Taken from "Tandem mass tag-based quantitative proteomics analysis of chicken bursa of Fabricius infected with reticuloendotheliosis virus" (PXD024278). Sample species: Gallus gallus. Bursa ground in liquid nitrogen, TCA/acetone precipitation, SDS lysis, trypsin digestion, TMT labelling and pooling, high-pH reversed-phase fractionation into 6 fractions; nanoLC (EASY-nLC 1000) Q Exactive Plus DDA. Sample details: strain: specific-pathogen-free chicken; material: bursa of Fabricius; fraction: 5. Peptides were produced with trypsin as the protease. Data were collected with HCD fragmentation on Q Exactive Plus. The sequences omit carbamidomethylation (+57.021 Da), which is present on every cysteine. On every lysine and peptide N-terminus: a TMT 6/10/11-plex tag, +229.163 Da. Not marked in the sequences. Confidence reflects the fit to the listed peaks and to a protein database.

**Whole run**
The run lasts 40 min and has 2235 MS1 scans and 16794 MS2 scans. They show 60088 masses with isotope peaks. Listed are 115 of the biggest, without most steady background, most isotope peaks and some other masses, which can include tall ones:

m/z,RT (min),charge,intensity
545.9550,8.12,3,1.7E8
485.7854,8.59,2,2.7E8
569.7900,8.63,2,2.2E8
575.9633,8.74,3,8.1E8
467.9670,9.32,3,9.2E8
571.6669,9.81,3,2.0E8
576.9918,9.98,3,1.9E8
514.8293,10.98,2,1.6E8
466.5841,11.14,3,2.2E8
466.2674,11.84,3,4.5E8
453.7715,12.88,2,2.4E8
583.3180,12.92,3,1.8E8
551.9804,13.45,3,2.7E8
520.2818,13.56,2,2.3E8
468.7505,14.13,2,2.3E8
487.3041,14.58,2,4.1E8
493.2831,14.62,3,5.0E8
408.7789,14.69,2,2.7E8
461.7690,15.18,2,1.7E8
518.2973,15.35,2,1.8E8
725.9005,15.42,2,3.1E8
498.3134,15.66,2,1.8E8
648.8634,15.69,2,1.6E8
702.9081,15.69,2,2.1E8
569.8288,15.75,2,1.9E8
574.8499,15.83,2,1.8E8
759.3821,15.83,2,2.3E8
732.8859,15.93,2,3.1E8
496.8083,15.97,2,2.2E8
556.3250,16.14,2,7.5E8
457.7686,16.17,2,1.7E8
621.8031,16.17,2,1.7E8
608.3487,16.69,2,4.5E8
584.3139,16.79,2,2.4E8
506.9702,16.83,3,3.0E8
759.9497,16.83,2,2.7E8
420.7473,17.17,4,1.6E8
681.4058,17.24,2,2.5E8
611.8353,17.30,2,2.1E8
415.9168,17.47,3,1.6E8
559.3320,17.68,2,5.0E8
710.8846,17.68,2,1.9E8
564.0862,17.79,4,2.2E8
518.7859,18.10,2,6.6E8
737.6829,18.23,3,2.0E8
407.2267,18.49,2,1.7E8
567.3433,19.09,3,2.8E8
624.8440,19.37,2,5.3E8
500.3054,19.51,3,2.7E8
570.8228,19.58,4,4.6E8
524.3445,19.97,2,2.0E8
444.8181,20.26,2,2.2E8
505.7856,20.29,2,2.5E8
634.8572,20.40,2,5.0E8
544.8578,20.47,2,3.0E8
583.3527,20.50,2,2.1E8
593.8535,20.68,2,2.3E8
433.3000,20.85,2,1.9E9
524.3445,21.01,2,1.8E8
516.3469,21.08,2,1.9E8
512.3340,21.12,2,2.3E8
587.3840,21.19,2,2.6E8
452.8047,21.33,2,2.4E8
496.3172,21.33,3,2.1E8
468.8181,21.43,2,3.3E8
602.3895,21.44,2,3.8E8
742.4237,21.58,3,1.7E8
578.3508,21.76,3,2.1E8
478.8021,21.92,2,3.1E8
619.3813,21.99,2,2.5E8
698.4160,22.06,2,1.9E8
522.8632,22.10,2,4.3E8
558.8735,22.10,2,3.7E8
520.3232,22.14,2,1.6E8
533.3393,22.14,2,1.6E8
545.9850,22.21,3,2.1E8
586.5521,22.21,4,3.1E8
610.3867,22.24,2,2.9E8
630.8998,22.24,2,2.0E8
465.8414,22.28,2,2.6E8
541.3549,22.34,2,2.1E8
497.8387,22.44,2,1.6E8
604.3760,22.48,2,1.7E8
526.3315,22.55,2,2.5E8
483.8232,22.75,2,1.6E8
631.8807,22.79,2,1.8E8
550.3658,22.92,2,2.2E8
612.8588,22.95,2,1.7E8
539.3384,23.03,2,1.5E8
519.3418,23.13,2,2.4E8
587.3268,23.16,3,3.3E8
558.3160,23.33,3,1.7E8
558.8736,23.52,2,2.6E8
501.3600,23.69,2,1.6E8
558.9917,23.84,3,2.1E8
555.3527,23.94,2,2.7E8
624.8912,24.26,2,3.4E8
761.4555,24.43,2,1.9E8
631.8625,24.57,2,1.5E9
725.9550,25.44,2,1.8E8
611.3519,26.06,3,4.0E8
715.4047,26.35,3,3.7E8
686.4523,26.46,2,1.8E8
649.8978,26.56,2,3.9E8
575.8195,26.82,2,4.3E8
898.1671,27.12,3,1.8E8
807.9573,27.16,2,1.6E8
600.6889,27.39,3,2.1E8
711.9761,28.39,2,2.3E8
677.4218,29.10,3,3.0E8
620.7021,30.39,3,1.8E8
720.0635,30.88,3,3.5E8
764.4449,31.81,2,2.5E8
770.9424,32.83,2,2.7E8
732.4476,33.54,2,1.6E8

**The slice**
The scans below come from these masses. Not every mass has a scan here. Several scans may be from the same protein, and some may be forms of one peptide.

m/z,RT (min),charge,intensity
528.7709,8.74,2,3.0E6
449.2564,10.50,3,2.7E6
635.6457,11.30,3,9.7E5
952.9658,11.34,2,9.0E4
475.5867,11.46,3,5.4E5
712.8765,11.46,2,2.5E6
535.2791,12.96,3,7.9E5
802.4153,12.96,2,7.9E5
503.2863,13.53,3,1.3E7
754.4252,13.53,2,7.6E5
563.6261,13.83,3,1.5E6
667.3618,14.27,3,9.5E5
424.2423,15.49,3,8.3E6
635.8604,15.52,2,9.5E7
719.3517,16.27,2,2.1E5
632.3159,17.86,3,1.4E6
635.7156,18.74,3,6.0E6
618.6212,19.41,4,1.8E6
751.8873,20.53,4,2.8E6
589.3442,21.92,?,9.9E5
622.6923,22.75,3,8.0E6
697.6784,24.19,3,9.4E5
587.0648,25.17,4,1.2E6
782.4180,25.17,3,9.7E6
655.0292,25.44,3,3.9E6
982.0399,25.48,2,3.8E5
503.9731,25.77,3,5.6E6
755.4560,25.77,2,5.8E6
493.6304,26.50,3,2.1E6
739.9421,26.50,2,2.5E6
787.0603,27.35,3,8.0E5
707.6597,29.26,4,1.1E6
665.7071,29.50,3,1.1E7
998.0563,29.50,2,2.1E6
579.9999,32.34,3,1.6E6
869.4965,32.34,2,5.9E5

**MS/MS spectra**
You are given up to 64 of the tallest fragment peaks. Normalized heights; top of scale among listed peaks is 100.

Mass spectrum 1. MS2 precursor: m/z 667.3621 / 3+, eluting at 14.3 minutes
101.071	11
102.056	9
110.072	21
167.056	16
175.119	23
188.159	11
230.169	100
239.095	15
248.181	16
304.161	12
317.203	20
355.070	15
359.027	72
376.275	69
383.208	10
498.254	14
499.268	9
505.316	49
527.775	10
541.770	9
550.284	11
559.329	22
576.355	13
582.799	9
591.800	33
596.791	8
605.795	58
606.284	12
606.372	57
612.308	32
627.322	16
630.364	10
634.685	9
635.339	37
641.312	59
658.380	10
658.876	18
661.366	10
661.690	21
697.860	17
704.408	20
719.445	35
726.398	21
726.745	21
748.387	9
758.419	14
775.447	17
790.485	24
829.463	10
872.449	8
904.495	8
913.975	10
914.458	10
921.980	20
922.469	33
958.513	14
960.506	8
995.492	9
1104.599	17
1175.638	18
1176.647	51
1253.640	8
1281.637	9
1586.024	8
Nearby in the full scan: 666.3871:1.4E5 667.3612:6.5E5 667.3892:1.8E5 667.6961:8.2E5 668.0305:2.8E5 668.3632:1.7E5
Interpreted peaks:
* 376.275 = y1 +K
* 505.316 = y2 +E
* 606.372 = y3 +T
* 719.445 = y4 +L
* 790.485 = y5 +A
* 317.203 = b1 +S
* 383.208 = b4^2 +RYE
* 995.492 = b6 +TE
* 498.254 = b6^2
* 541.770 = b7^2 +S
* 605.795 = b8^2 +Q
* 1281.637 = b9 +A
* 641.312 = b9^2
* 697.860 = b10^2 +L
* 748.387 = b11^2 +T
* 596.791 = b8-H2O^2
* 661.366 = prec-H2O^3
* 661.690 = prec-NH3^3
* 101.071 = immonium Q
* 102.056 = immonium E
* 230.169 = tag ion
Proposed peptide: SRYETESQALTEK, 99%
Protein: BICD cargo adaptor 2 (BICD2, E1C2N3)

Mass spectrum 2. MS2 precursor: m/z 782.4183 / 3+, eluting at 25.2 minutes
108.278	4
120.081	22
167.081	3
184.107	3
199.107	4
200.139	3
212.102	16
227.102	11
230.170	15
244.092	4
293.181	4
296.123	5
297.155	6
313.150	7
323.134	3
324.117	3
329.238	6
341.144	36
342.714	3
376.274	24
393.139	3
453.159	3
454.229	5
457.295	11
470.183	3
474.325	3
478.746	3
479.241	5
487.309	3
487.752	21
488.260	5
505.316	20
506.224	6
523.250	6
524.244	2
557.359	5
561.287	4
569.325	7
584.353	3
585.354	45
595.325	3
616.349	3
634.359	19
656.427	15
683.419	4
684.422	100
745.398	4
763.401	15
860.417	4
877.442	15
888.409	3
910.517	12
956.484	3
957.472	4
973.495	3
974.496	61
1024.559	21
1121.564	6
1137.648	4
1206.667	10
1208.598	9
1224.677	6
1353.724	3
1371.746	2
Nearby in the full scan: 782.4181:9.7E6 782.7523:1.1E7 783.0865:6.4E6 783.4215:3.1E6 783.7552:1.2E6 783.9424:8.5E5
Interpreted peaks:
* 376.274 = y1 +K
* 505.316 = y2 +E
* 634.359 = y3 +E
* 763.401 = y4 +E
* 877.442 = y5 +N
* 974.496 = y6 +P
* 487.752 = y6^2
* 1121.564 = y7 +F
* 561.287 = y7^2
* 1208.598 = y8 +S
* 329.238 = b1 +V
* 457.295 = b2 +Q
* 585.354 = b3 +Q
* 684.422 = b4 +V
* 910.517 = b6 +PE
* 1024.559 = b7 +N
* 1137.648 = b8 +I
* 1224.677 = b9 +S
* 1371.746 = b10 +F
* 487.309 = y2-H2O
* 616.349 = y3-H2O
* 860.417 = y5-NH3
* 956.484 = y6-H2O
* 957.472 = y6-NH3
* 478.746 = y6-H2O^2
* 479.241 = y6-NH3^2
* 1206.667 = b9-H2O
* 1353.724 = b10-H2O
* 557.359 = a3
* 656.427 = a4
* 184.107 = int(PN-CO)
* 199.107 = int(PE-CO)
* 212.102 = int(PN)
* 227.102 = int(PE)
* 244.092 = int(EN)
* 323.134 = int(PEN-H2O)
* 341.144 = int(PEN)
* 454.229 = int(QVPE)
* 470.183 = int(PNEE)
* 120.081 = immonium F
* 230.170 = tag ion
Proposed peptide: VQQVPENISFPNEEEK, 99%
Protein: Isoleucine--tRNA ligase, cytoplasmic (IARS, A0A8V1AAK5)

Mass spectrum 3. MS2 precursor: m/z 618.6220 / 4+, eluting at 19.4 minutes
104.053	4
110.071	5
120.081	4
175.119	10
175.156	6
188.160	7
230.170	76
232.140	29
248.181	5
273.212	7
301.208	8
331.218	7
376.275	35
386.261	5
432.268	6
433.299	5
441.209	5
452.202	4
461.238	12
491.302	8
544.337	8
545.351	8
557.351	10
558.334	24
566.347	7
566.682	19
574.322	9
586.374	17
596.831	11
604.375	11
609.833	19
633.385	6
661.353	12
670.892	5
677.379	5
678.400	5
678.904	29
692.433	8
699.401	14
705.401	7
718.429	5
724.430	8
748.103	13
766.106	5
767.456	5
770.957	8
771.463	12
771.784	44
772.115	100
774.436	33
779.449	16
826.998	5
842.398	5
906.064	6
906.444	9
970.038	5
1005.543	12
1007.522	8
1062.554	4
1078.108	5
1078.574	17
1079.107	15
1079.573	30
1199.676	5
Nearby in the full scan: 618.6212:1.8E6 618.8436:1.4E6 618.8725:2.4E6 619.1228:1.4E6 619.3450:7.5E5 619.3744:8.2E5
Interpreted peaks:
* 376.275 = y1 +K
* 491.302 = y2 +D
* 677.379 = y3 +W
* 774.436 = y4 +P
* 566.347 = y5^2 +K
* 678.904 = y7^2 +PQ
* 906.064 = y9^2 +PK
* 604.375 = y9^3
* 633.385 = y10^3 +S
* 724.430 = y12^3 +CI
* 301.208 = b1 +A
* 461.238 = b2 +C
* 574.322 = b3 +I
* 661.353 = b4 +S
* 558.334 = b6^2 +PK
* 670.892 = b8^2 +PQ
* 566.682 = b9^3 +K
* 699.401 = b12^3 +PWD
* 273.212 = a1
* 230.170 = tag ion
Proposed peptide: ACISPKPQKPWDK, 99%
Protein: Tyrosine-protein kinase (LYN, A0A8V0XKJ7)

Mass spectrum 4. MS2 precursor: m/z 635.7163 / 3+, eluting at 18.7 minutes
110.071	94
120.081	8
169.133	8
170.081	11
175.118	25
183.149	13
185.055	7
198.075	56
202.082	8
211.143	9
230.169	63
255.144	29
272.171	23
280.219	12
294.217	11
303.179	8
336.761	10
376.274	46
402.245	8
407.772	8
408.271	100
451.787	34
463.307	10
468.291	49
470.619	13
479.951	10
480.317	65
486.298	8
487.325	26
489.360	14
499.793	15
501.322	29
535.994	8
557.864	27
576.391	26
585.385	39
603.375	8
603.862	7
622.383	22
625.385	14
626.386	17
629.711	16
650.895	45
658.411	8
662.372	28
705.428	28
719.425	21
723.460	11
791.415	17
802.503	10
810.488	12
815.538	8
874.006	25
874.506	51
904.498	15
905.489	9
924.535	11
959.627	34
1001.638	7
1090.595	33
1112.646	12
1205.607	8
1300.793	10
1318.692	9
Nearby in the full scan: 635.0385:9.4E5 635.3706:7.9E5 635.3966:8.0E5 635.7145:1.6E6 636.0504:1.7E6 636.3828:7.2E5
Interpreted peaks:
* 175.118 = y1 +R
* 272.171 = y2 +P
* 468.291 = y4 +PV
* 303.179 = y5^2 +H
* 662.372 = y6 +G
* 791.415 = y7 +E
* 904.498 = y8 +L
* 1090.595 = y10 +SV
* 294.217 = b1^2 +K
* 815.538 = b3 +ID
* 408.271 = b3^2
* 451.787 = b4^2 +S
* 1001.638 = b5 +V
* 501.322 = b5^2
* 557.864 = b6^2 +L
* 622.383 = b7^2 +E
* 1300.793 = b8 +G
* 650.895 = b8^2
* 719.425 = b9^2 +H
* 255.144 = y2-NH3
* 629.711 = prec-H2O^3
* 110.071 = immonium H
* 230.169 = tag ion
Proposed peptide: KIDSVLEGHPVPR, 99%
Protein: Transketolase (TKT, F1P1A5)

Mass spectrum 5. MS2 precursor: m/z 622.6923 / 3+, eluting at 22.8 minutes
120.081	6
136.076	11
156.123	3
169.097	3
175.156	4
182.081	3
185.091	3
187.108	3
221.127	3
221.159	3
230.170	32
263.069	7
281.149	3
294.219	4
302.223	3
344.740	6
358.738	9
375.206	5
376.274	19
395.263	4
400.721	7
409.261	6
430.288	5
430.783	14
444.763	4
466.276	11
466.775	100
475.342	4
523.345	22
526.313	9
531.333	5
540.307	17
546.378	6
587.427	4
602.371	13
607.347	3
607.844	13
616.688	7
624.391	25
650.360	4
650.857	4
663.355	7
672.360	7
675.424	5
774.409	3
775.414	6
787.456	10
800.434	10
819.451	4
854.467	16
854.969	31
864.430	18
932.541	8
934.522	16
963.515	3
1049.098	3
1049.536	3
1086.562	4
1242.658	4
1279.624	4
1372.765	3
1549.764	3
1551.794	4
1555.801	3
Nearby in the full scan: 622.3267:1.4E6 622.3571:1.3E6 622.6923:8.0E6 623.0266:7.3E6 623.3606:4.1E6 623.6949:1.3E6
Interpreted peaks:
* 376.274 = y1 +K
* 523.345 = y2 +F
* 624.391 = y3 +T
* 787.456 = y4 +Y
* 934.522 = y5 +F
* 1049.536 = y6 +D
* 1279.624 = y8 +ET
* 587.427 = b1 +K
* 294.219 = b1^2
* 358.738 = b2^2 +E
* 409.261 = b3^2 +T
* 932.541 = b4 +D
* 466.775 = b4^2
* 540.307 = b5^2 +F
* 1242.658 = b6 +Y
* 672.360 = b7^2 +T
* 663.355 = b7-H2O^2
* 616.688 = prec-H2O^3
* 120.081 = immonium F
* 136.076 = immonium Y
* 230.170 = tag ion
Proposed peptide: KETDFYTFK, 99%
Protein: Glutathione peroxidase (GPX7, A0A8V1A541)

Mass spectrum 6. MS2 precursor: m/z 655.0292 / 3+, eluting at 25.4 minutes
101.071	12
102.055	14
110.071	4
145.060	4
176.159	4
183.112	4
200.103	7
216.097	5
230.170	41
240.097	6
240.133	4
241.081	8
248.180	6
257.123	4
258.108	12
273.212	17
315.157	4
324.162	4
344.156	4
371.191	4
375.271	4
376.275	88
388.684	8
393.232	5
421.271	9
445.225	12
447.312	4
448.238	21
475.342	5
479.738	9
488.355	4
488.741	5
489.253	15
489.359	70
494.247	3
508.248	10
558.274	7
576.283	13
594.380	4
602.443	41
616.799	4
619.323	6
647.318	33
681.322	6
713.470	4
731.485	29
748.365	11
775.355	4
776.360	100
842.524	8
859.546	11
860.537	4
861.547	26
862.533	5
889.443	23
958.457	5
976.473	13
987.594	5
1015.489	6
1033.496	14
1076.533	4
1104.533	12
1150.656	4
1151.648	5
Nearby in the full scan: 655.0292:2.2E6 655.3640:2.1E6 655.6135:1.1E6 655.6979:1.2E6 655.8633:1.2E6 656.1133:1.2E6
Interpreted peaks:
* 376.275 = y1 +K
* 489.359 = y2 +L
* 602.443 = y3 +L
* 731.485 = y4 +E
* 859.546 = y5 +Q
* 987.594 = y7 +GA
* 489.253 = b3 +GSN[+0.9840]
* 576.283 = b4 +S
* 647.318 = b5 +A
* 776.360 = b6 +E
* 889.443 = b7 +L
* 976.473 = b8 +S
* 1033.496 = b9 +G
* 1104.533 = b10 +A
* 713.470 = y4-H2O
* 842.524 = y5-NH3
* 421.271 = y5-H2O^2
* 558.274 = b4-H2O
* 958.457 = b8-H2O
* 1015.489 = b9-H2O
* 619.323 = a5
* 748.365 = a6
* 1076.533 = a10
* 145.060 = int(SG)
* 200.103 = int(AQ)
* 216.097 = int(SGA)
* 240.097 = int(QE-H2O)
* 257.123 = int(GAQ)
* 258.108 = int(QE)
* 344.156 = int(SGAQ)
* 371.191 = int(QEL)
* 101.071 = immonium Q
* 102.055 = immonium E
* 230.170 = tag ion
Proposed peptide: GSN[+0.9840]SAELSGAQELLK, 95%
Protein: Gelsolin (GSN, O93510)

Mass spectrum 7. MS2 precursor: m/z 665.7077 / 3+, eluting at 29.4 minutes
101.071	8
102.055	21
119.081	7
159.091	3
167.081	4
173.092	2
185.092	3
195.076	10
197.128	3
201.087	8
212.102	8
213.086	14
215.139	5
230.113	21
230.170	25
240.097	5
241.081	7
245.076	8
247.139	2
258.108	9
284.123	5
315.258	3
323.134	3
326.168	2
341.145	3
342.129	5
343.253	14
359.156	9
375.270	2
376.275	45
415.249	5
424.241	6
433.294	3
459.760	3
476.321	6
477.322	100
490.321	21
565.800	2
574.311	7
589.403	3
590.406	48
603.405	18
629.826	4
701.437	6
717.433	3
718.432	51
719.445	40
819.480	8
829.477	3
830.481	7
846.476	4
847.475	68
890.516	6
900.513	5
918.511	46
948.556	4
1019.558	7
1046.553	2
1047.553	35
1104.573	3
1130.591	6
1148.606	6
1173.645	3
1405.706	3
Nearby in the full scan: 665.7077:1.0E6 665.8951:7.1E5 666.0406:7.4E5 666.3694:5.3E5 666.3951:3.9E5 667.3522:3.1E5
Interpreted peaks:
* 376.275 = y1 +K
* 477.322 = y2 +T
* 590.406 = y3 +I
* 719.445 = y4 +E
* 948.556 = y6 +TQ
* 343.253 = b1 +L
* 490.321 = b2 +F
* 603.405 = b3 +L
* 718.432 = b4 +D
* 847.475 = b5 +E
* 918.511 = b6 +A
* 1047.553 = b7 +E
* 1148.606 = b8 +T
* 1405.706 = b10 +QE
* 701.437 = y4-H2O
* 830.481 = y5-NH3
* 415.249 = y5-H2O^2
* 1130.591 = b8-H2O
* 315.258 = a1
* 819.480 = a5
* 890.516 = a6
* 1019.558 = a7
* 173.092 = int(EA-CO)
* 197.128 = int(IT-H2O)
* 201.087 = int(EA)
* 212.102 = int(TQ-H2O)
* 215.139 = int(IT)
* 230.113 = int(TQ)
* 240.097 = int(QE-H2O)
* 245.076 = int(DE)
* 258.108 = int(QE)
* 341.145 = int(ETQ-H2O)
* 359.156 = int(ETQ)
* 101.071 = immonium Q
* 102.055 = immonium E
* 230.170 = tag ion
Proposed peptide: LFLDEAETQEITK, 99%
Protein: Isoleucine--tRNA ligase, cytoplasmic (IARS, A0A8V1AAK5)

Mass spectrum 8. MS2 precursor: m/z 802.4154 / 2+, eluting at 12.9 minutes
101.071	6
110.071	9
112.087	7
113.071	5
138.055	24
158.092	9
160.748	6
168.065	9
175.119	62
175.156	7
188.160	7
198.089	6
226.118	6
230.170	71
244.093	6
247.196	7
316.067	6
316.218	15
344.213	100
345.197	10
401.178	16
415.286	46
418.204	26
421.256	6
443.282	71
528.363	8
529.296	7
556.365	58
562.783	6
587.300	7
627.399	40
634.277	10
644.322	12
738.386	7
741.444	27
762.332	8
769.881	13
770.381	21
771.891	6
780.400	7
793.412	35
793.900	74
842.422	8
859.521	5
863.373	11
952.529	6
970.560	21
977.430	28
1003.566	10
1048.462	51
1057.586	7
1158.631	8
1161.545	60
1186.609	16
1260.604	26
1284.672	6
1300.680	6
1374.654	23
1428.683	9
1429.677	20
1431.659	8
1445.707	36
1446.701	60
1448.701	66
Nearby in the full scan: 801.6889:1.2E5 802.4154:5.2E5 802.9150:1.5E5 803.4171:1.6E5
Interpreted peaks:
* 175.119 = y1 +R
* 418.204 = y3 +NE
* 634.277 = y5 +SE
* 762.332 = y6 +Q
* 863.373 = y7 +T
* 977.430 = y8 +N
* 1048.462 = y9 +A
* 1161.545 = y10 +L
* 1260.604 = y11 +V
* 344.213 = b1 +N
* 443.282 = b2 +V
* 556.365 = b3 +L
* 627.399 = b4 +A
* 741.444 = b5 +N
* 970.560 = b7 +TQ
* 1057.586 = b8 +S
* 1186.609 = b9 +E
* 1300.680 = b10 +N
* 158.092 = y1-NH3
* 401.178 = y3-NH3
* 952.529 = b7-H2O
* 316.218 = a1
* 415.286 = a2
* 528.363 = a3
* 1158.631 = a9
* 793.412 = prec-H2O^2
* 793.900 = prec-NH3^2
* 244.093 = int(EN)
* 101.071 = immonium Q
* 112.087 = immonium R-NH3
* 230.170 = tag ion
Proposed peptide: NVLANTQSENER, 99%
Protein: BICD cargo adaptor 2 (BICD2, E1C2N3)

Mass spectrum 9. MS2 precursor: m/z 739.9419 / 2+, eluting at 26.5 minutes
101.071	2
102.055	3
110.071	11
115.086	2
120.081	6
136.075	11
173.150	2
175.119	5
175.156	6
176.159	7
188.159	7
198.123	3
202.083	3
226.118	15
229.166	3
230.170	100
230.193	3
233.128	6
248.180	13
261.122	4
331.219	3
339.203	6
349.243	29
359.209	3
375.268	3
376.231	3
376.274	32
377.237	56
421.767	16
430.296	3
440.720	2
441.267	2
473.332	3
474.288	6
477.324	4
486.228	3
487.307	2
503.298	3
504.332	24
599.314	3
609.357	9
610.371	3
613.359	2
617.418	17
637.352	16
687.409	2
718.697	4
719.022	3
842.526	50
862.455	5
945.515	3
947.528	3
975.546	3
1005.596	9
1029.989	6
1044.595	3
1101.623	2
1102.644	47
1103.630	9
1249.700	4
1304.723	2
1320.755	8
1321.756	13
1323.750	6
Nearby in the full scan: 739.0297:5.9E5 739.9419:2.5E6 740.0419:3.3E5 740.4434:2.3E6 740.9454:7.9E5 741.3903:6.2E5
Interpreted peaks:
* 376.274 = y1 +K
* 504.332 = y2 +Q
* 617.418 = y3 +I
* 842.526 = y5 +PQ
* 421.767 = y5^2
* 1005.596 = y6 +Y
* 503.298 = y6^2
* 1102.644 = y7 +P
* 377.237 = b1 +F
* 474.288 = b2 +P
* 637.352 = b3 +Y
* 862.455 = b5 +PQ
* 975.546 = b6 +I
* 487.307 = y2-NH3
* 349.243 = a1
* 609.357 = a3
* 198.123 = int(PQ-CO)
* 226.118 = int(PQ)
* 233.128 = int(PY-CO)
* 261.122 = int(PY)
* 339.203 = int(PQI)
* 599.314 = int(PYPQI)
* 101.071 = immonium Q
* 120.081 = immonium F
* 136.075 = immonium Y
* 230.170 = tag ion
Proposed peptide: FPYPQIQK, 99%
Protein: Dual specificity mitogen-activated protein kinase kinase 5 (MAP2K5, A0A8V0YZK8)

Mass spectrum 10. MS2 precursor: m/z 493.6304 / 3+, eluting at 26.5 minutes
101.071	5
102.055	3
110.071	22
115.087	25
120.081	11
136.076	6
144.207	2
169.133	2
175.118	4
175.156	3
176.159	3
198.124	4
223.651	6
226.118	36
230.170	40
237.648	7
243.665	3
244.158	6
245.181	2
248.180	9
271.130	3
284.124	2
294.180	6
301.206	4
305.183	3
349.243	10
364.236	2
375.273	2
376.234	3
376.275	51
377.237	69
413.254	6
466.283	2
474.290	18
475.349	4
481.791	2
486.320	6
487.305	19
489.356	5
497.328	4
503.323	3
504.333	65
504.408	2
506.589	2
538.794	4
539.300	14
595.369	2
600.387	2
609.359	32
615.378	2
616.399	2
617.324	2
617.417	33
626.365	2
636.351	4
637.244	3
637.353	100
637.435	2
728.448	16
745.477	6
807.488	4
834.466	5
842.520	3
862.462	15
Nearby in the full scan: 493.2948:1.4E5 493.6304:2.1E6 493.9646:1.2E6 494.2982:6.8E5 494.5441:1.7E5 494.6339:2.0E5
The same neutral mass as scan 9, at another charge and at about the same time. Shared peaks include scan 9's b1, b2, b3, b5, y1, y2, y3 and y5.
Interpreted peaks:
* 376.275 = y1 +K
* 504.333 = y2 +Q
* 617.417 = y3 +I
* 745.477 = y4 +Q
* 842.520 = y5 +P
* 377.237 = b1 +F
* 474.290 = b2 +P
* 637.353 = b3 +Y
* 862.462 = b5 +PQ
* 486.320 = y2-H2O
* 487.305 = y2-NH3
* 244.158 = y2-NH3^2
* 600.387 = y3-NH3
* 728.448 = y4-NH3
* 413.254 = y5-NH3^2
* 349.243 = a1
* 609.359 = a3
* 834.466 = a5
* 198.124 = int(PQ-CO)
* 226.118 = int(PQ)
* 101.071 = immonium Q
* 120.081 = immonium F
* 136.076 = immonium Y
* 230.170 = tag ion
Proposed peptide: FPYPQIQK, 99%
Protein: Dual specificity mitogen-activated protein kinase kinase 5 (MAP2K5, A0A8V0YZK8)

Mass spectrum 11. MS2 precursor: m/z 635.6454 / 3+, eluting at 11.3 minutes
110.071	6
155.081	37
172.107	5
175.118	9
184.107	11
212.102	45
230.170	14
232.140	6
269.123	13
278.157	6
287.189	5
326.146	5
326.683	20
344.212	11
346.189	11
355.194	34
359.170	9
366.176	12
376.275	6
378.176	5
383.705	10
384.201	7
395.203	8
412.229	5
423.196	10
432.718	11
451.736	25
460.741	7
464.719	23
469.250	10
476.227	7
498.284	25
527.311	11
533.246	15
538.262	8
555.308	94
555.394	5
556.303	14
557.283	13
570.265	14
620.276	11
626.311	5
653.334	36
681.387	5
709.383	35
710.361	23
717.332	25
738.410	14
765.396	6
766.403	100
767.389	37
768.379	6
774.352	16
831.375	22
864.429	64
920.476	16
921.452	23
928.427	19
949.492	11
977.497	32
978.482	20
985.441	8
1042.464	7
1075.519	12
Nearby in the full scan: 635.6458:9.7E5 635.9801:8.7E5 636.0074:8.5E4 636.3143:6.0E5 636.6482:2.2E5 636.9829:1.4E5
Interpreted peaks:
* 175.118 = y1 +R
* 232.140 = y2 +G
* 476.227 = y4 +PM[+15.9949]
* 533.246 = y5 +G
* 620.276 = y6 +S
* 717.332 = y7 +P
* 359.170 = y7^2
* 774.352 = y8 +G
* 831.375 = y9 +G
* 928.427 = y10 +P
* 464.719 = y10^2
* 985.441 = y11 +G
* 1042.464 = y12 +G
* 570.265 = y13^2 +P
* 287.189 = b1 +G
* 344.212 = b2 +G
* 498.284 = b4 +PG
* 555.308 = b5 +G
* 709.383 = b7 +PG
* 766.403 = b8 +G
* 920.476 = b10 +PG
* 977.497 = b11 +G
* 412.229 = y4-CH4SO
* 469.250 = y5-CH4SO
* 653.334 = y7-CH4SO
* 864.429 = y10-CH4SO
* 432.718 = y10-CH4SO^2
* 921.452 = y11-CH4SO
* 1075.519 = y13-CH4SO
* 538.262 = y13-CH4SO^2
* 527.311 = a5
* 681.387 = a7
* 738.410 = a8
* 155.081 = int(GP)
* 212.102 = int(GPG)
* 269.123 = int(GPGG)
* 366.176 = int(PGGPG)
* 423.196 = int(PGGPGG)
* 230.170 = tag ion
Proposed peptide: GGPGGPGGPGGPGGPSGPM[+15.9949]GR, 99%
Protein: RRM domain-containing protein (RCJMB04_1k19, Q5ZML8)

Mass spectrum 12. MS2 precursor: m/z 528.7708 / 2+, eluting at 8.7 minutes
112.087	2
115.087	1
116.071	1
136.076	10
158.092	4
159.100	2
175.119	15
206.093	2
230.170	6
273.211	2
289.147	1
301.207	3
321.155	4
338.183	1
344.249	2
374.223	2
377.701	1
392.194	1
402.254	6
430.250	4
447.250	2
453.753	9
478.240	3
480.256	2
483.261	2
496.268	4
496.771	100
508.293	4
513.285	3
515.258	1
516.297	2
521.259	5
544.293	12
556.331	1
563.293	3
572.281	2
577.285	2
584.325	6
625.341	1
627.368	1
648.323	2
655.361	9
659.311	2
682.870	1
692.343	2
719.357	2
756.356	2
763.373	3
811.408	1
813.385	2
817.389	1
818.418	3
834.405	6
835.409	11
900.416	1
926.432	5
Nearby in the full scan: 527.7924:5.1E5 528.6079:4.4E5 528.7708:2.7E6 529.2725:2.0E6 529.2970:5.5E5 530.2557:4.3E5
Interpreted peaks:
* 175.119 = y1 +R
* 338.183 = y2 +Y
* 480.256 = y4 +AA
* 301.207 = b1 +A
* 430.250 = b2 +E
* 577.285 = b3 +M[+15.9949]
* 648.323 = b4 +A
* 719.357 = b5 +A
* 158.092 = y1-NH3
* 321.155 = y2-NH3
* 392.194 = y3-NH3
* 563.293 = y5-CH4SO
* 513.285 = b3-CH4SO
* 584.325 = b4-CH4SO
* 655.361 = b5-CH4SO
* 273.211 = a1
* 402.254 = a2
* 496.771 = prec-CH4SO^2
* 112.087 = immonium R-NH3
* 136.076 = immonium Y
* 230.170 = tag ion
Proposed peptide: AEM[+15.9949]AAYR, 99%
Protein: Isoleucine--tRNA ligase, cytoplasmic (IARS, A0A8V1AAK5)

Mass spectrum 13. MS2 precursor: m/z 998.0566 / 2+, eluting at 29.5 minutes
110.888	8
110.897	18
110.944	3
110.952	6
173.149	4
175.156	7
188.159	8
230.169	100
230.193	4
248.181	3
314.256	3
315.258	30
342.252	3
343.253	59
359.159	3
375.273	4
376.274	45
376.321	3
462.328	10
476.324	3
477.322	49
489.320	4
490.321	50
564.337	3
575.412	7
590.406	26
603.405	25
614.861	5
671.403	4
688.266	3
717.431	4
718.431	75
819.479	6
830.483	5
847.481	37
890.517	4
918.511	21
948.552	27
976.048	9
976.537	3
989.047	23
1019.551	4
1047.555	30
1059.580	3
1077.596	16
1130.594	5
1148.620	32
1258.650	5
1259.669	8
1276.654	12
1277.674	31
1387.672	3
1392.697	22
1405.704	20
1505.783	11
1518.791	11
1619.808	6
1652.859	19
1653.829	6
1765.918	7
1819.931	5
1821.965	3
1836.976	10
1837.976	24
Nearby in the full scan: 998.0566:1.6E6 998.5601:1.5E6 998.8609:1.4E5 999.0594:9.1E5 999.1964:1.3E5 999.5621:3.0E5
The same neutral mass as scan 7, at another charge and at about the same time. The peaks in common include scan 7's b5, b6, b7, b10, y1, y2, y3 and y6.
Interpreted peaks:
* 376.274 = y1 +K
* 477.322 = y2 +T
* 590.406 = y3 +I
* 948.552 = y6 +TQE
* 1077.596 = y7 +E
* 1277.674 = y9 +EA
* 1392.697 = y10 +D
* 1505.783 = y11 +L
* 1652.859 = y12 +F
* 343.253 = b1 +L
* 490.321 = b2 +F
* 603.405 = b3 +L
* 718.431 = b4 +D
* 847.481 = b5 +E
* 918.511 = b6 +A
* 1047.555 = b7 +E
* 1276.654 = b9 +TQ
* 1405.704 = b10 +E
* 1518.791 = b11 +I
* 830.483 = y5-NH3
* 1059.580 = y7-H2O
* 1259.669 = y9-H2O
* 1130.594 = b8-H2O
* 1258.650 = b9-H2O
* 315.258 = a1
* 462.328 = a2
* 575.412 = a3
* 819.479 = a5
* 890.517 = a6
* 1019.551 = a7
* 989.047 = prec-H2O^2
* 230.169 = tag ion
Proposed peptide: LFLDEAETQEITK, 99%
Protein: Isoleucine--tRNA ligase, cytoplasmic (IARS, A0A8V1AAK5)

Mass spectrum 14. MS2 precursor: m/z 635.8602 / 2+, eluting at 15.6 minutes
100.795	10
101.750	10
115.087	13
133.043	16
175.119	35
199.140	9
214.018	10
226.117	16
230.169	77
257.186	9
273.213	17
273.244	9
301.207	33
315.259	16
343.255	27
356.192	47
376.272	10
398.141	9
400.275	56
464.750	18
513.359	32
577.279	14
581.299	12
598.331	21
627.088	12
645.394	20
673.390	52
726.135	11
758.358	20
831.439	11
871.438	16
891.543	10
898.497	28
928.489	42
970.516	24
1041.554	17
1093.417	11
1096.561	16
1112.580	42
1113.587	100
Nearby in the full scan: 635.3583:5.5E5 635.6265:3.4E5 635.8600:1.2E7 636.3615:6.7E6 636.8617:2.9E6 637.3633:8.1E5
Interpreted peaks:
* 175.119 = y1 +R
* 598.331 = y5
* 758.358 = y6 +C
* 871.438 = y7 +L
* 970.516 = y8 +V
* 301.207 = b1 +A
* 400.275 = b2 +V
* 513.359 = b3 +L
* 673.390 = b4 +C
* 898.497 = b6 +PQ
* 356.192 = y3-NH3
* 581.299 = y5-NH3
* 273.213 = a1
* 645.394 = a4
* 226.117 = int(PQ)
* 133.043 = immonium C(cam)
* 230.169 = tag ion
Proposed peptide: AVLCPQPTR, 99%
Protein: small monomeric GTPase (RAC2, A0A8V0YHK2)

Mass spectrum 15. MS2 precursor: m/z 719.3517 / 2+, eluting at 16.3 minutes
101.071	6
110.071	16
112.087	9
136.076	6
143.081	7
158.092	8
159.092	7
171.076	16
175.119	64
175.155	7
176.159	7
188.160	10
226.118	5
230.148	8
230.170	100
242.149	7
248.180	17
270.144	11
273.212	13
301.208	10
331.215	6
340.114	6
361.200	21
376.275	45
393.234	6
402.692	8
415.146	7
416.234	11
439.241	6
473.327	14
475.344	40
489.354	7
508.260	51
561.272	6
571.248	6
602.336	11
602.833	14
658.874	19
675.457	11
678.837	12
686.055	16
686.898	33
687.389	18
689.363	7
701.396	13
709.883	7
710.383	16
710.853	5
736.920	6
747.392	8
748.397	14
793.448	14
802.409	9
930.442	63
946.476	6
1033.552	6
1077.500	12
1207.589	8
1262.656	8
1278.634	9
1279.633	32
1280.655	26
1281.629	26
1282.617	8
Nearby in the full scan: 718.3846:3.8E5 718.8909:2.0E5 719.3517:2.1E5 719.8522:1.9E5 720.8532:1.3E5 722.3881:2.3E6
Interpreted peaks:
* 175.119 = y1 +R
* 361.200 = y2 +W
* 930.442 = y7
* 393.234 = b1 +Y
* 508.260 = b2 +D
* 1077.500 = b7
* 158.092 = y1-NH3
* 101.071 = immonium Q
* 112.087 = immonium R-NH3
* 136.076 = immonium Y
* 159.092 = immonium W
* 230.170 = tag ion
Proposed peptide: YDPQTNEWR, 45%
Protein: Kelch-like protein 20 (KLHL20, Q5ZKD9), if the peptide is right

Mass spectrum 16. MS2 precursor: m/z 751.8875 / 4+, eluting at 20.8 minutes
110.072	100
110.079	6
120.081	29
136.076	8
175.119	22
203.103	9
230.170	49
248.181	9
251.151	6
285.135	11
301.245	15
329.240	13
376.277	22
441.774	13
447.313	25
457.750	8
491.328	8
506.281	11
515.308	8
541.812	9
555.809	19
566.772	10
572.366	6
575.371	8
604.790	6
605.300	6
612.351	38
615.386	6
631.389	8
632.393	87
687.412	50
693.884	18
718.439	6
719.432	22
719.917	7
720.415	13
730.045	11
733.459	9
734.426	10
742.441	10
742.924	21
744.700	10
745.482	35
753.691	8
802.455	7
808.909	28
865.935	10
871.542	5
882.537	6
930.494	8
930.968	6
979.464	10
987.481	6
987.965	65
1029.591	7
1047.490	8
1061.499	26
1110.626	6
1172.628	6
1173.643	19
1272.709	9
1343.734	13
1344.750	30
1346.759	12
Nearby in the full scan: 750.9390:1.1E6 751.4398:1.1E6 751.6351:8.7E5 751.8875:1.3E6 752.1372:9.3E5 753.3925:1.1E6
Interpreted peaks:
* 376.277 = y1 +K
* 447.313 = y2 +A
* 575.371 = y3 +Q
* 632.393 = y4 +G
* 745.482 = y5 +I
* 882.537 = y6 +H
* 441.774 = y6^2
* 1029.591 = y7 +F
* 515.308 = y7^2
* 808.909 = y12^2
* 457.750 = b6^2
* 506.281 = b7^2 +P
* 1110.626 = b8 +V
* 555.809 = b8^2
* 612.351 = b9^2 +I
* 693.884 = b10^2 +Y
* 987.481 = b15^2
* 251.151 = int(HI)
* 285.135 = int(FH)
* 110.072 = immonium H
* 120.081 = immonium F
* 136.076 = immonium Y
* 230.170 = tag ion
Proposed peptide: TSRPENPVIYN[+0.9840]NNEDFHIGQAK as its M+2 isotope, 30%; or TSRPENPVIYNNN[+0.9840]EDFHIGQAK as its M+2 isotope, 30%; or TSRPENPVIYNN[+0.9840]NEDFHIGQAK as its M+2 isotope, 25%
Protein: Transketolase (TKT, F1P1A5)

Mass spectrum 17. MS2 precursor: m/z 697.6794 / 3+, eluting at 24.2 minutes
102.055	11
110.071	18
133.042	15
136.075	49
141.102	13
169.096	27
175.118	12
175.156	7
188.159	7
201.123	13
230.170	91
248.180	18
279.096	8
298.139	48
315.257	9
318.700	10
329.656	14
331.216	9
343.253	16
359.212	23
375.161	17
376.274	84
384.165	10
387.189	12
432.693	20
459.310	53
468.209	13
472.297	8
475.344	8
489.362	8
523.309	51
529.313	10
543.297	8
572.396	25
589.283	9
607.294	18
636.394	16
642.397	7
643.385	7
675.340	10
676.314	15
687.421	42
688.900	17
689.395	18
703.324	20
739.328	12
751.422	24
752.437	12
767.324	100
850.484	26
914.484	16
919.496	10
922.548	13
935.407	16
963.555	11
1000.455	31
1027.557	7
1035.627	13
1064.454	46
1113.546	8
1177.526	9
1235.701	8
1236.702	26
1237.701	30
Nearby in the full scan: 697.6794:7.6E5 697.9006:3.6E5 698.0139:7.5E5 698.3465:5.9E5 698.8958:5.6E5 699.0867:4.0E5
Interpreted peaks:
* 376.274 = y1 +K
* 523.309 = y2 +M[+15.9949]
* 636.394 = y3 +I
* 318.700 = y3^2
* 751.422 = y4 +D
* 914.484 = y5 +Y
* 1027.557 = y6 +L
* 607.294 = b3 +M[+15.9949]ET
* 767.324 = b4 +C
* 935.407 = b6 +PA
* 1064.454 = b7 +E
* 459.310 = y2-CH4SO
* 572.396 = y3-CH4SO
* 687.421 = y4-CH4SO
* 850.484 = y5-CH4SO
* 543.297 = b3-CH4SO
* 589.283 = b3-H2O
* 703.324 = b4-CH4SO
* 1000.455 = b7-CH4SO
* 1113.546 = b8-CH4SO
* 739.328 = a4
* 298.139 = int(PAE)
* 102.055 = immonium E
* 133.042 = immonium C(cam)
* 136.075 = immonium Y
* 230.170 = tag ion
Proposed peptide: M[+15.9949]ETCPAELYDIM[+15.9949]K, 99%
Protein: Tyrosine-protein kinase (LYN, A0A8V0XKJ7)

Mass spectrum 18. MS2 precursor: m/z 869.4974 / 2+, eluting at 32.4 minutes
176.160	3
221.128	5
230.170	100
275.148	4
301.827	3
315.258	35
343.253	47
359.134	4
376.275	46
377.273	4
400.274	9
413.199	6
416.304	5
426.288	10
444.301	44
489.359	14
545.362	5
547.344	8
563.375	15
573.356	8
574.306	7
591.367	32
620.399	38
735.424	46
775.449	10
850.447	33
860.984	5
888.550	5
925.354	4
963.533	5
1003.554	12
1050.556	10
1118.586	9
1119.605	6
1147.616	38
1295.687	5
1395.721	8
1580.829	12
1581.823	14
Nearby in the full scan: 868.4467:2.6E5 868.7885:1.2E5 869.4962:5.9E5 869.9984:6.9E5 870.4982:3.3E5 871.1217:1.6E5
Interpreted peaks:
* 376.275 = y1 +K
* 489.359 = y2 +I
* 620.399 = y3 +M
* 735.424 = y4 +D
* 850.447 = y5 +N[+0.9840]
* 963.533 = y6 +I
* 1050.556 = y7 +S
* 1147.616 = y8 +P
* 574.306 = y8^2
* 1395.721 = y10 +TF
* 343.253 = b1 +I
* 444.301 = b2 +T
* 591.367 = b3 +F
* 775.449 = b5 +PS
* 888.550 = b6 +I
* 1003.554 = b7 +N[+0.9840]
* 1118.586 = b8 +D
* 426.288 = b2-H2O
* 573.356 = b3-H2O
* 315.258 = a1
* 416.304 = a2
* 563.375 = a3
* 860.984 = prec-NH3^2
* 413.199 = int(PSIN[+0.9840])
* 230.170 = tag ion
Proposed peptide: ITFPSIN[+0.9840]DMIK, 99%
Protein: Tyrosine-protein kinase (LYN, A0A8V0XKJ7)

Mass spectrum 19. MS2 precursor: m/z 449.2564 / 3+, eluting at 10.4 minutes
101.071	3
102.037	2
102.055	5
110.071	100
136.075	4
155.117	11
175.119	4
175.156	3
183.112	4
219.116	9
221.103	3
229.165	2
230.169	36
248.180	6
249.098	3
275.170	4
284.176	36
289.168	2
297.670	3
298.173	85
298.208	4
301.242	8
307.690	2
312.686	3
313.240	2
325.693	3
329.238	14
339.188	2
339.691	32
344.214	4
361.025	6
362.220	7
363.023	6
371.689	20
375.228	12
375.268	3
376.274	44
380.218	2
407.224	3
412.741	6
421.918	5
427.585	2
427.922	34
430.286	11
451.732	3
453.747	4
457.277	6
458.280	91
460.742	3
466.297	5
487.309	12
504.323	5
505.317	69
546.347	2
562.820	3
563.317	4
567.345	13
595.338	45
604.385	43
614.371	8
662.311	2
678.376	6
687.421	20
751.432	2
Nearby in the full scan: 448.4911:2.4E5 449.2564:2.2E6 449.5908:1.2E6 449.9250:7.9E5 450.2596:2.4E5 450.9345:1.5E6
Interpreted peaks:
* 376.274 = y1 +K
* 505.317 = y2 +E
* 604.385 = y3 +V
* 329.238 = b1 +V
* 458.280 = b2 +E
* 595.338 = b3 +H
* 298.173 = b3^2
* 371.689 = b4^2 +M[+15.9949]
* 487.309 = y2-H2O
* 687.421 = y4-CH4SO
* 289.168 = b3-H2O^2
* 678.376 = b4-CH4SO
* 301.242 = a1
* 430.286 = a2
* 567.345 = a3
* 427.922 = prec-CH4SO^3
* 102.055 = immonium E
* 110.071 = immonium H
* 230.169 = tag ion
Proposed peptide: VEHM[+15.9949]VEK, 99%
Protein: Isoleucine--tRNA ligase, cytoplasmic (IARS, A0A8V1AAK5)

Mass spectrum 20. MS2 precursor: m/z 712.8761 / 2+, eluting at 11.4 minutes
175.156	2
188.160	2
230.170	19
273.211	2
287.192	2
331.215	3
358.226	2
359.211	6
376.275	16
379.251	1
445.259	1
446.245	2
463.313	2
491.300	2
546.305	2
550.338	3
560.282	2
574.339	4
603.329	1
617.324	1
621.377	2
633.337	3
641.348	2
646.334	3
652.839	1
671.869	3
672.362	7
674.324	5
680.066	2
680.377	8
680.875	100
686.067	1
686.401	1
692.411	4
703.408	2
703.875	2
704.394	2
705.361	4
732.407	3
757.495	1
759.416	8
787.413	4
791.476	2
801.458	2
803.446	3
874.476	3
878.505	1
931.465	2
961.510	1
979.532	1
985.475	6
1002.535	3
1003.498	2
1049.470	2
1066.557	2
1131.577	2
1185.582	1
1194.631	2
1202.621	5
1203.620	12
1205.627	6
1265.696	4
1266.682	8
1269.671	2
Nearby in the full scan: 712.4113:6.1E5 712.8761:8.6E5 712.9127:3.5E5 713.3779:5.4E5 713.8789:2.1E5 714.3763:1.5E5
Interpreted peaks:
* 376.275 = y1 +K
* 491.300 = y2 +D
* 359.211 = b1 +E
* 446.245 = b2 +S
* 560.282 = b3 +N
* 674.324 = b4 +N
* 787.413 = b5 +I
* 1049.470 = b7 +M[+15.9949]D
* 574.339 = y3-CH4SO
* 801.458 = y5-CH4SO
* 961.510 = y6-H2O
* 1002.535 = y7-CH4SO
* 985.475 = b7-CH4SO
* 331.215 = a1
* 646.334 = a4
* 759.416 = a5
* 680.875 = prec-CH4SO^2
* 703.875 = prec-H2O^2
* 230.170 = tag ion
Proposed peptide: ESNNIM[+15.9949]DK, 90%
Protein: Isoleucine--tRNA ligase, cytoplasmic (IARS, A0A8V1AAK5)

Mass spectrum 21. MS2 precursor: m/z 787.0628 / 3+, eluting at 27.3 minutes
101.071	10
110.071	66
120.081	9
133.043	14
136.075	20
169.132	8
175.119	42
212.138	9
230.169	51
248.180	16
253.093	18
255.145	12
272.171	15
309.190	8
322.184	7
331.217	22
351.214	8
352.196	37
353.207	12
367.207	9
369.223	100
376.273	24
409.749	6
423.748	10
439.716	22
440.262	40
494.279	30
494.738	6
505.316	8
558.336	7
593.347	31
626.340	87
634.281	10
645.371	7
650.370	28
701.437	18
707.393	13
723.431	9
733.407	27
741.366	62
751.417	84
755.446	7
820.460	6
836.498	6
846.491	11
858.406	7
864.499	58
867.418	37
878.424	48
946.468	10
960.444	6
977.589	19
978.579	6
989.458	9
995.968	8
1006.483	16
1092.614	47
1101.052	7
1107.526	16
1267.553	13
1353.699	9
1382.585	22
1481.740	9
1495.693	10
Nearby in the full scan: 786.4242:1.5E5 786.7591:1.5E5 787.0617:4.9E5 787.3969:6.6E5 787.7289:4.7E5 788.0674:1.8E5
Interpreted peaks:
* 175.119 = y1 +R
* 272.171 = y2 +P
* 369.223 = y3 +P
* 440.262 = y4 +A
* 626.340 = y5 +W
* 741.366 = y6 +D
* 878.424 = y7 +H
* 439.716 = y7^2
* 1006.483 = y8 +Q
* 1107.526 = y9 +T
* 1267.553 = y10 +C
* 634.281 = y10^2
* 1382.585 = y11 +D
* 331.217 = b1 +T
* 494.279 = b2 +Y
* 593.347 = b3 +V
* 650.370 = b4 +G
* 751.417 = b5 +T
* 864.499 = b6 +L
* 977.589 = b7 +L
* 1092.614 = b8 +D
* 1353.699 = b10 +CT
* 1481.740 = b11 +Q
* 867.418 = b13^2 +HD
* 995.968 = b15^2 +WA
* 255.145 = y2-NH3
* 351.214 = y3-H2O
* 352.196 = y3-NH3
* 989.458 = y8-NH3
* 494.738 = y8-H2O^2
* 733.407 = b5-H2O
* 846.491 = b6-H2O
* 253.093 = int(HD)
* 101.071 = immonium Q
* 110.071 = immonium H
* 133.043 = immonium C(cam)
* 136.075 = immonium Y
* 230.169 = tag ion
Proposed peptide: TYVGTLLDCTQHDWAPPR, 99%
Protein: Zinc finger protein 609 (ZNF609, A0A8V0ZWE7)

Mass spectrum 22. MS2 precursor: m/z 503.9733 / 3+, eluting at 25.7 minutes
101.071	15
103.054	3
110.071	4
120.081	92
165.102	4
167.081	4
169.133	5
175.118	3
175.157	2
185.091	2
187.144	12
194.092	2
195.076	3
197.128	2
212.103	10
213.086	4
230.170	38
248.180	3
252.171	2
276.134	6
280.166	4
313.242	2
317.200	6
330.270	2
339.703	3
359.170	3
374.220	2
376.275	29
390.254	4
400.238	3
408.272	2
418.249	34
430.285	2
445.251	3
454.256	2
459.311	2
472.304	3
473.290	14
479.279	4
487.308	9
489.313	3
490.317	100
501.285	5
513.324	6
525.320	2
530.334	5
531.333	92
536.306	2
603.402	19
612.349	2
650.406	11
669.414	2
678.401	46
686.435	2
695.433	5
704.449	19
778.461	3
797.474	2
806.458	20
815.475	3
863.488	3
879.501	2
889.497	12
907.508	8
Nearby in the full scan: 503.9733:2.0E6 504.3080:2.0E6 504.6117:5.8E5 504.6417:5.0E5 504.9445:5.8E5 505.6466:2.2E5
Interpreted peaks:
* 376.275 = y1 +K
* 490.317 = y2 +N
* 603.402 = y3 +I
* 704.449 = y4 +T
* 317.200 = b1 +S
* 418.249 = b2 +T
* 531.333 = b3 +L
* 678.401 = b4 +F
* 806.458 = b5 +Q
* 907.508 = b6 +T
* 472.304 = y2-H2O
* 473.290 = y2-NH3
* 686.435 = y4-H2O
* 815.475 = y5-NH3
* 400.238 = b2-H2O
* 513.324 = b3-H2O
* 889.497 = b6-H2O
* 390.254 = a2
* 650.406 = a4
* 778.461 = a5
* 276.134 = int(FQ)
* 101.071 = immonium Q
* 120.081 = immonium F
* 230.170 = tag ion
Proposed peptide: STLFQTINK, 99%
Protein: Monocarboxylate transporter 1 (A0A8V0ZSH6)

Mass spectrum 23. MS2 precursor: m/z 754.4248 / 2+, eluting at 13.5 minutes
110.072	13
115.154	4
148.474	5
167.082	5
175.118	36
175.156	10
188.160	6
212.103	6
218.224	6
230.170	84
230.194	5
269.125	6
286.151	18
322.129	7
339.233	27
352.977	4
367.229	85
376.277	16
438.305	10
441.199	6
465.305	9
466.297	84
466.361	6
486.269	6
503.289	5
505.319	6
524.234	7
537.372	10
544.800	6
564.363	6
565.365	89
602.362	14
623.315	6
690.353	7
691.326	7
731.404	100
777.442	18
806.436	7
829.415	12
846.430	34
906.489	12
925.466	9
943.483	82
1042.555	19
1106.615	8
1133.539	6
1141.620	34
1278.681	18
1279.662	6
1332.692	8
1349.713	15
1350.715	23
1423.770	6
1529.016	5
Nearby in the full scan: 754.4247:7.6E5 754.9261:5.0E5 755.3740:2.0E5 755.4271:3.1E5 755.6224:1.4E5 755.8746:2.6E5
Interpreted peaks:
* 175.118 = y1 +R
* 503.289 = y4 +TVQ
* 602.362 = y5 +V
* 731.404 = y6 +E
* 846.430 = y7 +N[+0.9840]
* 943.483 = y8 +P
* 1042.555 = y9 +V
* 1141.620 = y10 +V
* 367.229 = b1 +H
* 466.297 = b2 +V
* 565.365 = b3 +V
* 777.442 = b5 +PN[+0.9840]
* 906.489 = b6 +E
* 286.151 = y2-NH3
* 486.269 = y4-NH3
* 925.466 = y8-H2O
* 544.800 = b8-H2O^2
* 339.233 = a1
* 438.305 = a2
* 537.372 = a3
* 441.199 = int(VPN[+0.9840]E)
* 110.072 = immonium H
* 230.170 = tag ion
Proposed peptide: HVVPN[+0.9840]EVTVQR, 99%
Protein: Gelsolin (GSN, O93510)

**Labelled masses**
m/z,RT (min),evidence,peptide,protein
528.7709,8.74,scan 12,AEM[+15.9949]AAYR,IARS
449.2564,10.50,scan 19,VEHM[+15.9949]VEK,IARS
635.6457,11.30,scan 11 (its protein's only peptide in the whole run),GGPGGPGGPGGPGGPSGPM[+15.9949]GR,RRM domain-containing protein (Q5ZML8) (rests on one peptide)
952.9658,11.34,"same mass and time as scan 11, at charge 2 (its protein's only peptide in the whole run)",GGPGGPGGPGGPGGPSGPM[+15.9949]GR,RRM domain-containing protein (Q5ZML8) (rests on one peptide)
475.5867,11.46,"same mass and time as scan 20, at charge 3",ESNNIM[+15.9949]DK,IARS
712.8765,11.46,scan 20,ESNNIM[+15.9949]DK,IARS
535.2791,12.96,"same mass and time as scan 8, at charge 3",NVLANTQSENER,BICD2
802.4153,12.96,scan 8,NVLANTQSENER,BICD2
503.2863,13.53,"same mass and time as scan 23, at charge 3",HVVPN[+0.9840]EVTVQR,GSN
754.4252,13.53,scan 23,HVVPN[+0.9840]EVTVQR,GSN
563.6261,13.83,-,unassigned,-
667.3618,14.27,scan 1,SRYETESQALTEK,BICD2
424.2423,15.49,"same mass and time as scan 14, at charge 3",AVLCPQPTR,RAC2
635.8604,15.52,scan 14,AVLCPQPTR,RAC2
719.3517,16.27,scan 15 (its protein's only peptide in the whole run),YDPQTNEWR (only a guess),"KLHL20, if the peptide is right (rests on one peptide)"
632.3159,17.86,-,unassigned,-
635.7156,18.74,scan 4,KIDSVLEGHPVPR,TKT
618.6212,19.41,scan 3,ACISPKPQKPWDK,LYN
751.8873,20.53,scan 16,TSRPENPVIYN[+0.9840]NNEDFHIGQAK as its M+2 isotope (uncertain),TKT
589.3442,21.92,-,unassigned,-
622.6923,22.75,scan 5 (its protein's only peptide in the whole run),KETDFYTFK,GPX7 (rests on one peptide)
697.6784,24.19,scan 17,M[+15.9949]ETCPAELYDIM[+15.9949]K,LYN
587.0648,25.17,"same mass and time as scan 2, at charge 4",VQQVPENISFPNEEEK,IARS
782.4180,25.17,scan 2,VQQVPENISFPNEEEK,IARS
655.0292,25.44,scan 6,GSN[+0.9840]SAELSGAQELLK,GSN
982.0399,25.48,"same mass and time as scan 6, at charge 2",GSN[+0.9840]SAELSGAQELLK,GSN
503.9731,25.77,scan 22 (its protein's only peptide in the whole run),STLFQTINK,Monocarboxylate transporter 1 (A0A8V0ZSH6) (rests on one peptide)
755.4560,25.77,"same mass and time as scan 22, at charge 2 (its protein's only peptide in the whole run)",STLFQTINK,Monocarboxylate transporter 1 (A0A8V0ZSH6) (rests on one peptide)
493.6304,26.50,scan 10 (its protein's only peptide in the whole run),FPYPQIQK,MAP2K5 (rests on one peptide)
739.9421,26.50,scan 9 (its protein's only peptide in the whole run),FPYPQIQK,MAP2K5 (rests on one peptide)
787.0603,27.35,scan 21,TYVGTLLDCTQHDWAPPR,ZNF609
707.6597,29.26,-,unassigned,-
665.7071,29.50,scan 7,LFLDEAETQEITK,IARS
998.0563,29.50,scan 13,LFLDEAETQEITK,IARS
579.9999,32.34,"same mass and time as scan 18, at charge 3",ITFPSIN[+0.9840]DMIK,LYN
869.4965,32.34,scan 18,ITFPSIN[+0.9840]DMIK,LYN

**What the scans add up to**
- Scans 1 and 8: 2 peptides of BICD cargo adaptor 2 (BICD2, E1C2N3). These scans cover residues 130-141 and 471-483 of its 829 residues.
- Scans 2, 7, 12, 13, 19 and 20: 5 peptides of Isoleucine--tRNA ligase, cytoplasmic (IARS, A0A8V1AAK5). These scans cover residues 18-33, 435-441, 704-711, 726-732 and 1246-1258 of its 1281 residues.
- Scans 3, 17 and 18: 3 peptides of Tyrosine-protein kinase (LYN, A0A8V0XKJ7). These scans cover residues 234-244, 260-272 and 500-512 of its 547 residues.
- Scans 4 and 16: 2 peptides of Transketolase (TKT, F1P1A5). These scans cover residues 102-114 and 472-493 of its 627 residues.
- Scans 6 and 23: 2 peptides of Gelsolin (GSN, O93510). These scans cover residues 174-184 and 605-619 of its 778 residues.